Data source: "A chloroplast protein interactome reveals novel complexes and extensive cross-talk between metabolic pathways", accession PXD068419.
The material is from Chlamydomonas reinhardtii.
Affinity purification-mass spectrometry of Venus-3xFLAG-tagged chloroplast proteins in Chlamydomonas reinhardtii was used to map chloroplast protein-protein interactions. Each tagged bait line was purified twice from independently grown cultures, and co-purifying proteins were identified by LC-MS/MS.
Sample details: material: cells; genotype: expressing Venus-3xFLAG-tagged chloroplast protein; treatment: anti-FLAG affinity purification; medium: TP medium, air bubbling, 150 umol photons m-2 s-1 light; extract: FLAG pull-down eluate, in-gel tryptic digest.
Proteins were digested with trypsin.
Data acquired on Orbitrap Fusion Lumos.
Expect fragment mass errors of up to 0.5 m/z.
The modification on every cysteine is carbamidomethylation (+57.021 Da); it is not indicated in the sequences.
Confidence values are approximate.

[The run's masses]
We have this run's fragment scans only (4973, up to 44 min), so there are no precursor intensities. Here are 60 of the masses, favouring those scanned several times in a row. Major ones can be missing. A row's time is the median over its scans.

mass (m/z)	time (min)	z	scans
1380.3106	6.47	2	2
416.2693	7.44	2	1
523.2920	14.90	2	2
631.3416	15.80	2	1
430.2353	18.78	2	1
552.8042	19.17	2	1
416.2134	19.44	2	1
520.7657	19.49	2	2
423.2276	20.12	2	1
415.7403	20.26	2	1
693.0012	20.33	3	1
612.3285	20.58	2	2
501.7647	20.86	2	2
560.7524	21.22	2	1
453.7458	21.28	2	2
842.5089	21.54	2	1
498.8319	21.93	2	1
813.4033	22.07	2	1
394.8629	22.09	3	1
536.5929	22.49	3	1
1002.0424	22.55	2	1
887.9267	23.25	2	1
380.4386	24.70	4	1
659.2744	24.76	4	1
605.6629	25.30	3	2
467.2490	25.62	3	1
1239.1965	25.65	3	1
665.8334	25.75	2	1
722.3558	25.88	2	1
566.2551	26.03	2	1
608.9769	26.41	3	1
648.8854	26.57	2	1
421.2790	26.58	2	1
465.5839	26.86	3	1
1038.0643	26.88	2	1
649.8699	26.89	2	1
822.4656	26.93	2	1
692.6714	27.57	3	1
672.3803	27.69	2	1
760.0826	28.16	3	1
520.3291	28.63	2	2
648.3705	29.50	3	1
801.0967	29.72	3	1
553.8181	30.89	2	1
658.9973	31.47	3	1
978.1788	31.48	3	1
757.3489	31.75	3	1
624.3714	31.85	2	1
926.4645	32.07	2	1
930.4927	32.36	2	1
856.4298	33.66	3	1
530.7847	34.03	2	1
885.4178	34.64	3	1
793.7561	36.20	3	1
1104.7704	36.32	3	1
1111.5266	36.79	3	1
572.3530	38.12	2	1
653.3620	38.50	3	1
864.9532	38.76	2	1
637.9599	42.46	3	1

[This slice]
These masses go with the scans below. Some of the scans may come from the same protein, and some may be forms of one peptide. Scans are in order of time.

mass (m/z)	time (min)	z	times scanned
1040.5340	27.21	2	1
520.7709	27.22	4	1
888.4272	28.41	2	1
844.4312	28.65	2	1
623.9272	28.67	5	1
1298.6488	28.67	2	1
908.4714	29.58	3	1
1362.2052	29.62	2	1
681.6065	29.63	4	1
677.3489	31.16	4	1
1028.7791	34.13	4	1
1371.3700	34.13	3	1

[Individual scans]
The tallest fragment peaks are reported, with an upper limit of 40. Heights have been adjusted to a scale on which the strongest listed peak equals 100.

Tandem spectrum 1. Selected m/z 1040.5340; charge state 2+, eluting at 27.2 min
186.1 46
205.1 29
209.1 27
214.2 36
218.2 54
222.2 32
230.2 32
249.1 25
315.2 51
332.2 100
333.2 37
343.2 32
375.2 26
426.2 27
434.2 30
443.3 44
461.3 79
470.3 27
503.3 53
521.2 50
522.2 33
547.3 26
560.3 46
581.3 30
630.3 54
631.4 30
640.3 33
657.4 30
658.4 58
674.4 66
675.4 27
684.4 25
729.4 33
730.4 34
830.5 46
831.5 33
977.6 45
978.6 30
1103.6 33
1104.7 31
Peptide: YTKQHANFLFGVNVENAK, 0.99
From: Small ribosomal subunit protein uS3c (rps3, Q08365)
Fragment assignments:
186.1 46 unassigned
205.1 29 unassigned
209.1 27 unassigned
214.2 36 unassigned
218.2 54 y_2
222.2 32 unassigned
230.2 32 unassigned
249.1 25 unassigned
315.2 51 unassigned
332.2 100 y_3
333.2 37 unassigned
343.2 32 unassigned
375.2 26 b_3-H2O
426.2 27 unassigned
434.2 30 unassigned
443.3 44 unassigned
461.3 79 y_4
470.3 27 unassigned
503.3 53 b_4-H2O
521.2 50 b_4
522.2 33 unassigned
547.3 26 unassigned
560.3 46 y_5
581.3 30 unassigned
630.3 54 a_5
631.4 30 unassigned
640.3 33 b_5-H2O
657.4 30 y_6-NH3
658.4 58 b_5
674.4 66 y_6
675.4 27 y_6 iso1
684.4 25 unassigned
729.4 33 b_6
730.4 34 unassigned
830.5 46 y_8
831.5 33 unassigned
977.6 45 y_9
978.6 30 y_9 iso1
1103.6 33 b_9
1104.7 31 unassigned

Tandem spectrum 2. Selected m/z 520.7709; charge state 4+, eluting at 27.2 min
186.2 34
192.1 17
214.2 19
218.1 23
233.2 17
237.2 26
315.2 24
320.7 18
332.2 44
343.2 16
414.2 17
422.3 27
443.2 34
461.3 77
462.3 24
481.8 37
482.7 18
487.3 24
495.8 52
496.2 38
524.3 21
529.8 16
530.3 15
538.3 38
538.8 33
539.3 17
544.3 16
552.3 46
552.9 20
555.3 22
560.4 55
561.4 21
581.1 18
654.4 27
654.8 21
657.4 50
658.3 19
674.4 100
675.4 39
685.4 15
Same neutral mass as scan 1, at another charge and at about the same time. Shared peaks include scan 1's y_2, y_3, y_4, y_5 and y_6.
Peptide: YTKQHANFLFGVNVENAK, 0.99
From: Small ribosomal subunit protein uS3c (rps3, Q08365)
Fragment assignments:
186.2 34 unassigned
192.1 17 unassigned
214.2 19 unassigned
218.1 23 y_2
233.2 17 unassigned
237.2 26 a_2
315.2 24 y_3-NH3
320.7 18 unassigned
332.2 44 y_3
343.2 16 unassigned
414.2 17 unassigned
422.3 27 b_7^2+
443.2 34 unassigned
461.3 77 y_4
462.3 24 y_4 iso1
481.8 37 unassigned
482.7 18 unassigned
487.3 24 unassigned
495.8 52 b_8^2+
496.2 38 unassigned
524.3 21 unassigned
529.8 16 unassigned
530.3 15 unassigned
538.3 38 unassigned
538.8 33 unassigned
539.3 17 unassigned
544.3 16 unassigned
552.3 46 b_9^2+
552.9 20 unassigned
555.3 22 unassigned
560.4 55 y_5
561.4 21 y_5 iso1
581.1 18 unassigned
654.4 27 b_11^2+
654.8 21 unassigned
657.4 50 unassigned
658.3 19 unassigned
674.4 100 y_6
675.4 39 y_6 iso1
685.4 15 unassigned

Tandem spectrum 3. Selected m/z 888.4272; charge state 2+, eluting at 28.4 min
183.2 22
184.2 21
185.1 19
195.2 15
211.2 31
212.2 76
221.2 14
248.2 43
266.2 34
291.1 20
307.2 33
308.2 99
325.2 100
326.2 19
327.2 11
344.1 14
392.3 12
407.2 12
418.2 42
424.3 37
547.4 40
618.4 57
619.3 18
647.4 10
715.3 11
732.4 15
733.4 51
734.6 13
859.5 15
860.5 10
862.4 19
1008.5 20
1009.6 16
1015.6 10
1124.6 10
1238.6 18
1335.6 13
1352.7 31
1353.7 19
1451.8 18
Peptide: NPLVNNDFEN(deam)AEGLTK, 0.90
From: Small ribosomal subunit protein uS3c (rps3, Q08365)
Fragment assignments:
183.2 22 unassigned
184.2 21 unassigned
185.1 19 unassigned
195.2 15 b_2-NH3
211.2 31 unassigned
212.2 76 b_2
221.2 14 unassigned
248.2 43 y_2
266.2 34 unassigned
291.1 20 unassigned
307.2 33 b_3-H2O
308.2 99 b_3-NH3
325.2 100 b_3
326.2 19 unassigned
327.2 11 unassigned
344.1 14 unassigned
392.3 12 unassigned
407.2 12 b_4-NH3
418.2 42 y_4
424.3 37 b_4
547.4 40 y_5
618.4 57 y_6
619.3 18 y_6 iso1
647.4 10 unassigned
715.3 11 y_7-H2O
732.4 15 unassigned
733.4 51 y_7
734.6 13 y_7 iso1
859.5 15 unassigned
860.5 10 unassigned
862.4 19 y_8
1008.5 20 unassigned
1009.6 16 unassigned
1015.6 10 unassigned
1124.6 10 y_10
1238.6 18 y_11
1335.6 13 y_12-NH3
1352.7 31 y_12
1353.7 19 y_12 iso1
1451.8 18 y_13

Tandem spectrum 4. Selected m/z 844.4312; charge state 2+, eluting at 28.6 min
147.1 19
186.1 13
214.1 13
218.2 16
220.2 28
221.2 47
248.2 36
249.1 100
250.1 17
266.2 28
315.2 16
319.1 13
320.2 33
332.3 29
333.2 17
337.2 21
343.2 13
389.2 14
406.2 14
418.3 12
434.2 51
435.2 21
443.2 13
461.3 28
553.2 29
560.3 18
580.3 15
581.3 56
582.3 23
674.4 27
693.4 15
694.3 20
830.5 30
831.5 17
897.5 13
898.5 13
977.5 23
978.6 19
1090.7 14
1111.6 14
Against scan 1, the neutral mass is about 392.21 Da lighter. Recurring here: that scan's y_2, y_3, y_4, y_5, y_6, y_8 and y_9. Moved by the same mass: scan 1's b_5 to 266.2 (b_2 here), b_6 to 337.2 (b_3 here).
Peptide: QHANFLFGVNVENAK, 0.99
From: Small ribosomal subunit protein uS3c (rps3, Q08365)
Fragment assignments:
147.1 19 y_1
186.1 13 unassigned
214.1 13 unassigned
218.2 16 y_2
220.2 28 unassigned
221.2 47 unassigned
248.2 36 b_2-H2O
249.1 100 b_2-NH3
250.1 17 unassigned
266.2 28 b_2
315.2 16 y_3-NH3
319.1 13 b_3-H2O
320.2 33 b_3-NH3
332.3 29 y_3
333.2 17 unassigned
337.2 21 b_3
343.2 13 unassigned
389.2 14 unassigned
406.2 14 unassigned
418.3 12 unassigned
434.2 51 b_4-NH3
435.2 21 b_4-NH3 iso1
443.2 13 y_4-H2O
461.3 28 y_4
553.2 29 unassigned
560.3 18 y_5
580.3 15 b_5-H2O
581.3 56 b_5-NH3
582.3 23 b_5-NH3 iso1
674.4 27 y_6
693.4 15 b_6-H2O
694.3 20 b_6-NH3
830.5 30 y_8
831.5 17 y_8 iso1
897.5 13 b_8-H2O
898.5 13 b_8-NH3
977.5 23 y_9
978.6 19 unassigned
1090.7 14 y_10
1111.6 14 b_10-NH3

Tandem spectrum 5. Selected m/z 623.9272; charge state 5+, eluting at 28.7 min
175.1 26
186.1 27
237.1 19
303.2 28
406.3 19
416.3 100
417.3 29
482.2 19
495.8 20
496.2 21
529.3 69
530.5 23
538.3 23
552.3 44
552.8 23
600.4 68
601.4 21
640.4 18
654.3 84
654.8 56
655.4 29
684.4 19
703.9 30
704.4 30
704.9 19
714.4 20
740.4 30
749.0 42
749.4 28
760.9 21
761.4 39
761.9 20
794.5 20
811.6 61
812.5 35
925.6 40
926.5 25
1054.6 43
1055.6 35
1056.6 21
Against scan 2, this peptide measures about 1035.55 Da heavier. Recurring here: that scan's b_8^2+, b_9^2+ and b_11^2+.
Peptide: YTKQHANFLFGVNVENAKENPNALLQR, 0.99
From: Small ribosomal subunit protein uS3c (rps3, Q08365)
Fragment assignments:
175.1 26 y_1
186.1 27 unassigned
237.1 19 a_2
303.2 28 y_2
406.3 19 y_7^2+
416.3 100 y_3
417.3 29 y_3 iso1
482.2 19 unassigned
495.8 20 unassigned
496.2 21 b_8^2+
529.3 69 y_4
530.5 23 y_4 iso1
538.3 23 unassigned
552.3 44 b_9^2+
552.8 23 unassigned
600.4 68 y_5
601.4 21 y_5 iso1
640.4 18 b_5-H2O
654.3 84 b_11^2+
654.8 56 unassigned
655.4 29 unassigned
684.4 19 y_12^2+
703.9 30 b_12^2+
704.4 30 unassigned
704.9 19 unassigned
714.4 20 y_6
740.4 30 unassigned
749.0 42 y_13^2+
749.4 28 unassigned
760.9 21 b_13^2+
761.4 39 unassigned
761.9 20 unassigned
794.5 20 y_7-NH3
811.6 61 y_7
812.5 35 y_7 iso1
925.6 40 y_8
926.5 25 y_8 iso1
1054.6 43 y_9
1055.6 35 y_9 iso1
1056.6 21 unassigned

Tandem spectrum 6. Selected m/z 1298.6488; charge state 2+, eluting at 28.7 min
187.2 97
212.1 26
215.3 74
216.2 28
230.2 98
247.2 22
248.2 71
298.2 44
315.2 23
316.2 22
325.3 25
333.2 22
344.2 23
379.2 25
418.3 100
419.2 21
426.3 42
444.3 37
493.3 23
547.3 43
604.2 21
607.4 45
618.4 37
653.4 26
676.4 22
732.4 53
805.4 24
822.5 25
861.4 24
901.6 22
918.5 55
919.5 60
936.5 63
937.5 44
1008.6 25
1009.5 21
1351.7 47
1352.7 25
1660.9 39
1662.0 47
Against scan 3, this peptide measures about 820.44 Da heavier. Recurring here: scan 3's y_2, y_4, y_5 and y_6.
Peptide: TLTQYSKNPLVNNDFENAEGLTK, 0.99
From: Small ribosomal subunit protein uS3c (rps3, Q08365)
Fragment assignments:
187.2 97 a_2
212.1 26 unassigned
215.3 74 b_2
216.2 28 unassigned
230.2 98 y_2-H2O
247.2 22 unassigned
248.2 71 y_2
298.2 44 b_3-H2O
315.2 23 unassigned
316.2 22 unassigned
325.3 25 unassigned
333.2 22 unassigned
344.2 23 unassigned
379.2 25 unassigned
418.3 100 y_4
419.2 21 y_4 iso1
426.3 42 b_4-H2O
444.3 37 b_4
493.3 23 unassigned
547.3 43 y_5
604.2 21 unassigned
607.4 45 b_5
618.4 37 y_6
653.4 26 unassigned
676.4 22 b_6-H2O
732.4 53 y_7
805.4 24 b_7-NH3
822.5 25 b_7
861.4 24 y_8
901.6 22 unassigned
918.5 55 b_8-H2O
919.5 60 b_8-NH3
936.5 63 b_8
937.5 44 b_8 iso1
1008.6 25 y_9
1009.5 21 y_9 iso1
1351.7 47 y_12
1352.7 25 y_12 iso1
1660.9 39 y_15
1662.0 47 y_15 iso1

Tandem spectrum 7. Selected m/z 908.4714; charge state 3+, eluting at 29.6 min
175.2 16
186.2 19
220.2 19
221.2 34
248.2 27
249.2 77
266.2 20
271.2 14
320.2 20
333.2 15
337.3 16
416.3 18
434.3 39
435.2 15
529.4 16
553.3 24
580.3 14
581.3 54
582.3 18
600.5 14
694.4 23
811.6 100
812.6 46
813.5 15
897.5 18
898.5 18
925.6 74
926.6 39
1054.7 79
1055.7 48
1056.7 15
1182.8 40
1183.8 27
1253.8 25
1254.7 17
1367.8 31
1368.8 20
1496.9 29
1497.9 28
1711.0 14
Compared with scan 5, this peptide measures about 392.21 Da lighter. Shared peaks include scan 5's y_1, y_3, y_4, y_5, y_7, y_8 and y_9.
Peptide: QHANFLFGVNVENAKENPNALLQR, 0.99
From: Small ribosomal subunit protein uS3c (rps3, Q08365)
Fragment assignments:
175.2 16 y_1
186.2 19 unassigned
220.2 19 unassigned
221.2 34 unassigned
248.2 27 b_2-H2O
249.2 77 b_2-NH3
266.2 20 b_2
271.2 14 unassigned
320.2 20 b_3-NH3
333.2 15 unassigned
337.3 16 b_3
416.3 18 y_3
434.3 39 b_4-NH3
435.2 15 b_4-NH3 iso1
529.4 16 y_4
553.3 24 unassigned
580.3 14 b_5-H2O
581.3 54 b_5-NH3
582.3 18 b_5-NH3 iso1
600.5 14 y_5
694.4 23 b_6-NH3
811.6 100 y_7
812.6 46 y_7 iso1
813.5 15 unassigned
897.5 18 b_8-H2O
898.5 18 unassigned
925.6 74 y_8
926.6 39 y_8 iso1
1054.7 79 y_9
1055.7 48 y_9 iso1
1056.7 15 unassigned
1182.8 40 y_10
1183.8 27 y_10 iso1
1253.8 25 y_11
1254.7 17 y_11 iso1
1367.8 31 y_12
1368.8 20 y_12 iso1
1496.9 29 y_13
1497.9 28 y_13 iso1
1711.0 14 unassigned

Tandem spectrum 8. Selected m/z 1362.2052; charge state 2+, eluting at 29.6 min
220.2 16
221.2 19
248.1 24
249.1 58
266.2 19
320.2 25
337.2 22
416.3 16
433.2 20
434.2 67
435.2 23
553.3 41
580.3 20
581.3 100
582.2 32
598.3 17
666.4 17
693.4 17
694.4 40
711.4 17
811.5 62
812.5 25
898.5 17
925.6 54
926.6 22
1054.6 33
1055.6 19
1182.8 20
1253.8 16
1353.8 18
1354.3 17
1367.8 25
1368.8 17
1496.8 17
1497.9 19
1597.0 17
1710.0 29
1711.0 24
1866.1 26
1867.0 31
Same neutral mass as scan 7, at another charge and at about the same time. Recurring here: scan 7's y_3, y_7, y_8, y_9, y_10, y_11, y_12 and y_13.
Peptide: QHANFLFGVNVENAKENPNALLQR, 0.99
From: Small ribosomal subunit protein uS3c (rps3, Q08365)
Fragment assignments:
220.2 16 unassigned
221.2 19 unassigned
248.1 24 b_2-H2O
249.1 58 b_2-NH3
266.2 19 b_2
320.2 25 b_3-NH3
337.2 22 b_3
416.3 16 y_3
433.2 20 b_4-H2O
434.2 67 b_4-NH3
435.2 23 b_4-NH3 iso1
553.3 41 unassigned
580.3 20 b_5-H2O
581.3 100 b_5-NH3
582.2 32 b_5-NH3 iso1
598.3 17 b_5
666.4 17 unassigned
693.4 17 b_6-H2O
694.4 40 b_6-NH3
711.4 17 b_6
811.5 62 y_7
812.5 25 y_7 iso1
898.5 17 b_8-NH3
925.6 54 y_8
926.6 22 y_8 iso1
1054.6 33 y_9
1055.6 19 y_9 iso1
1182.8 20 y_10
1253.8 16 y_11
1353.8 18 unassigned
1354.3 17 unassigned
1367.8 25 y_12
1368.8 17 y_12 iso1
1496.8 17 y_13
1497.9 19 y_13 iso1
1597.0 17 unassigned
1710.0 29 y_15
1711.0 24 y_15 iso1
1866.1 26 y_17
1867.0 31 y_17 iso1

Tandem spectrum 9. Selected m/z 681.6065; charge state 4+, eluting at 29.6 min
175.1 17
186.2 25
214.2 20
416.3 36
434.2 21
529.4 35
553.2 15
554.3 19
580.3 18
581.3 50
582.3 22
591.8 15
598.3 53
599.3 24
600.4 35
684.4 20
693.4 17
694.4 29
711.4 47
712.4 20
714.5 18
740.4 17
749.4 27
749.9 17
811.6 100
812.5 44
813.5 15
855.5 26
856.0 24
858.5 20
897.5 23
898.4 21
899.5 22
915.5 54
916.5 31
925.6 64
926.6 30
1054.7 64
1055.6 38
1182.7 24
Same neutral mass as scan 8, in a different charge state and at about the same time. The peaks in common include scan 8's b_5, b_6, y_3, y_7, y_8, y_9 and y_10.
Peptide: QHANFLFGVNVENAKENPNALLQR, 0.99
From: Small ribosomal subunit protein uS3c (rps3, Q08365)
Fragment assignments:
175.1 17 y_1
186.2 25 unassigned
214.2 20 unassigned
416.3 36 y_3
434.2 21 b_4-NH3
529.4 35 y_4
553.2 15 unassigned
554.3 19 unassigned
580.3 18 b_5-H2O
581.3 50 b_5-NH3
582.3 22 b_5-NH3 iso1
591.8 15 y_10^2+
598.3 53 b_5
599.3 24 b_5 iso1
600.4 35 y_5
684.4 20 y_12^2+
693.4 17 b_6-H2O
694.4 29 b_6-NH3
711.4 47 b_6
712.4 20 b_6 iso1
714.5 18 y_6
740.4 17 unassigned
749.4 27 unassigned
749.9 17 unassigned
811.6 100 y_7
812.5 44 y_7 iso1
813.5 15 unassigned
855.5 26 y_15^2+
856.0 24 unassigned
858.5 20 b_7
897.5 23 b_8-H2O
898.4 21 unassigned
899.5 22 unassigned
915.5 54 b_8
916.5 31 b_8 iso1
925.6 64 y_8
926.6 30 y_8 iso1
1054.7 64 y_9
1055.6 38 y_9 iso1
1182.7 24 y_10

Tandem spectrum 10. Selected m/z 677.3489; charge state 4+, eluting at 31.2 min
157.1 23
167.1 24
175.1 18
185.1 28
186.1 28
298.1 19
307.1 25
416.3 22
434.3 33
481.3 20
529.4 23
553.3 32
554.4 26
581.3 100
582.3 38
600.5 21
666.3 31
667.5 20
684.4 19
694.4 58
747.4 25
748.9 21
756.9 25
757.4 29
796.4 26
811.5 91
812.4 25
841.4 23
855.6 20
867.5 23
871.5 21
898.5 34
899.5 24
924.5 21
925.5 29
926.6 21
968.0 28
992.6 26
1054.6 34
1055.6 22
Against scan 7, this peptide measures about 17.03 Da lighter. Recurring here: scan 7's y_1, y_3, y_4, y_5, y_7, y_8 and y_9.
Peptide: (pyro)-QHANFLFGVNVENAKENPNALLQR, 0.99
From: Small ribosomal subunit protein uS3c (rps3, Q08365)
Fragment assignments:
157.1 23 y_1-H2O
167.1 24 unassigned
175.1 18 y_1
185.1 28 unassigned
186.1 28 unassigned
298.1 19 unassigned
307.1 25 unassigned
416.3 22 y_3
434.3 33 b_4
481.3 20 unassigned
529.4 23 y_4
553.3 32 a_5
554.4 26 unassigned
581.3 100 b_5
582.3 38 b_5 iso1
600.5 21 y_5
666.3 31 unassigned
667.5 20 unassigned
684.4 19 y_12^2+
694.4 58 b_6
747.4 25 unassigned
748.9 21 y_13^2+
756.9 25 unassigned
757.4 29 unassigned
796.4 26 unassigned
811.5 91 y_7
812.4 25 y_7 iso1
841.4 23 b_7
855.6 20 y_15^2+
867.5 23 unassigned
871.5 21 unassigned
898.5 34 b_8
899.5 24 b_8 iso1
924.5 21 y_17-H2O^2+
925.5 29 y_8
926.6 21 y_8 iso1
968.0 28 unassigned
992.6 26 unassigned
1054.6 34 y_9
1055.6 22 y_9 iso1

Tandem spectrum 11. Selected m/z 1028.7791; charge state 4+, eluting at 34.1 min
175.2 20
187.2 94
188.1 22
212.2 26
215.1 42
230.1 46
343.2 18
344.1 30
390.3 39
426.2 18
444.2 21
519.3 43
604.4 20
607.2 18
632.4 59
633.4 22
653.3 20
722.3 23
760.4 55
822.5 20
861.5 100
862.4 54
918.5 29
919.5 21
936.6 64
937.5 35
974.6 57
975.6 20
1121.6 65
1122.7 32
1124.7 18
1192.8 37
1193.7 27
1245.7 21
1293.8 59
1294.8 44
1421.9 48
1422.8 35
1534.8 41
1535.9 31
Relative to scan 6, this peptide measures about 1515.80 Da heavier. The peaks in common include scan 6's b_2, b_4, b_5, b_7 and b_8.
Peptide: TLTQYSKNPLVNNDFENAEGLTKLQTAFLTQIESQR, 0.99
From: Small ribosomal subunit protein uS3c (rps3, Q08365)
Fragment assignments:
175.2 20 y_1
187.2 94 a_2
188.1 22 unassigned
212.2 26 unassigned
215.1 42 b_2
230.1 46 unassigned
343.2 18 unassigned
344.1 30 unassigned
390.3 39 y_3
426.2 18 b_4-H2O
444.2 21 b_4
519.3 43 y_4
604.4 20 unassigned
607.2 18 b_5
632.4 59 y_5
633.4 22 y_5 iso1
653.3 20 unassigned
722.3 23 unassigned
760.4 55 y_6
822.5 20 b_7
861.5 100 y_7
862.4 54 y_7 iso1
918.5 29 b_8-H2O
919.5 21 unassigned
936.6 64 b_8
937.5 35 b_8 iso1
974.6 57 y_8
975.6 20 y_8 iso1
1121.6 65 y_9
1122.7 32 y_9 iso1
1124.7 18 y_20^2+
1192.8 37 y_10
1193.7 27 y_10 iso1
1245.7 21 b_11
1293.8 59 y_11
1294.8 44 y_11 iso1
1421.9 48 y_12
1422.8 35 y_12 iso1
1534.8 41 y_13
1535.9 31 y_13 iso1

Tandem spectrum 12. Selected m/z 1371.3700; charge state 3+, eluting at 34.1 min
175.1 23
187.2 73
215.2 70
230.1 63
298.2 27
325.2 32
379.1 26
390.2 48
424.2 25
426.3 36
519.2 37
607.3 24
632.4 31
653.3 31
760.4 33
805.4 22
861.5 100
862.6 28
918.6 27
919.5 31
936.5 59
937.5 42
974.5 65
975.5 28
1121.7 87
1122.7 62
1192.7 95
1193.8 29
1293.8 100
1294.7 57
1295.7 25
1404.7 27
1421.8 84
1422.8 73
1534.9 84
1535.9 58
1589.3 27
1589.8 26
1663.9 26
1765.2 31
The same neutral mass as scan 11, in a different charge state and at about the same time. Recurring here: scan 11's y_6, y_7, y_8, y_9, y_10, y_11, y_12 and y_13.
Peptide: TLTQYSKNPLVNNDFENAEGLTKLQTAFLTQIESQR, 0.90
From: Small ribosomal subunit protein uS3c (rps3, Q08365)
Fragment assignments:
175.1 23 y_1
187.2 73 a_2
215.2 70 b_2
230.1 63 unassigned
298.2 27 b_3-H2O
325.2 32 unassigned
379.1 26 unassigned
390.2 48 y_3
424.2 25 unassigned
426.3 36 b_4-H2O
519.2 37 y_4
607.3 24 b_5
632.4 31 y_5
653.3 31 unassigned
760.4 33 y_6
805.4 22 b_7-NH3
861.5 100 y_7
862.6 28 y_7 iso1
918.6 27 b_8-H2O or y_24^3+
919.5 31 b_8-NH3
936.5 59 b_8
937.5 42 b_8 iso1
974.5 65 y_8
975.5 28 y_8 iso1
1121.7 87 y_9
1122.7 62 y_9 iso1
1192.7 95 y_10
1193.8 29 y_10 iso1
1293.8 100 y_11
1294.7 57 y_11 iso1
1295.7 25 unassigned
1404.7 27 y_12-NH3
1421.8 84 y_12
1422.8 73 y_12 iso1
1534.9 84 y_13
1535.9 58 y_13 iso1
1589.3 27 y_28^2+
1589.8 26 unassigned
1663.9 26 unassigned
1765.2 31 unassigned

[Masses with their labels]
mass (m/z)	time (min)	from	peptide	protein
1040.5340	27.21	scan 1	YTKQHANFLFGVNVENAK	rps3
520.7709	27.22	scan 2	YTKQHANFLFGVNVENAK	rps3
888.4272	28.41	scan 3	NPLVNNDFEN(deam)AEGLTK	rps3
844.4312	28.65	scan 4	QHANFLFGVNVENAK	rps3
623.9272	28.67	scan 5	YTKQHANFLFGVNVENAKENPNALLQR	rps3
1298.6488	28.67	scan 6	TLTQYSKNPLVNNDFENAEGLTK	rps3
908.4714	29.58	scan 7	QHANFLFGVNVENAKENPNALLQR	rps3
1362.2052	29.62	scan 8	QHANFLFGVNVENAKENPNALLQR	rps3
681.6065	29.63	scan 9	QHANFLFGVNVENAKENPNALLQR	rps3
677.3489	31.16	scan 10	(pyro)-QHANFLFGVNVENAKENPNALLQR	rps3
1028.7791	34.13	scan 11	TLTQYSKNPLVNNDFENAEGLTKLQTAFLTQIESQR	rps3
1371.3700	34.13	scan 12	TLTQYSKNPLVNNDFENAEGLTKLQTAFLTQIESQR	rps3

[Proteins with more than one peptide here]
- Scans 1, 2, 3, 4, 5, 6, 7, 8, 9, 10, 11 and 12: 7 peptides of Small ribosomal subunit protein uS3c (rps3, Q08365). These scans cover residues 518-544 and 548-583 of its 712 residues.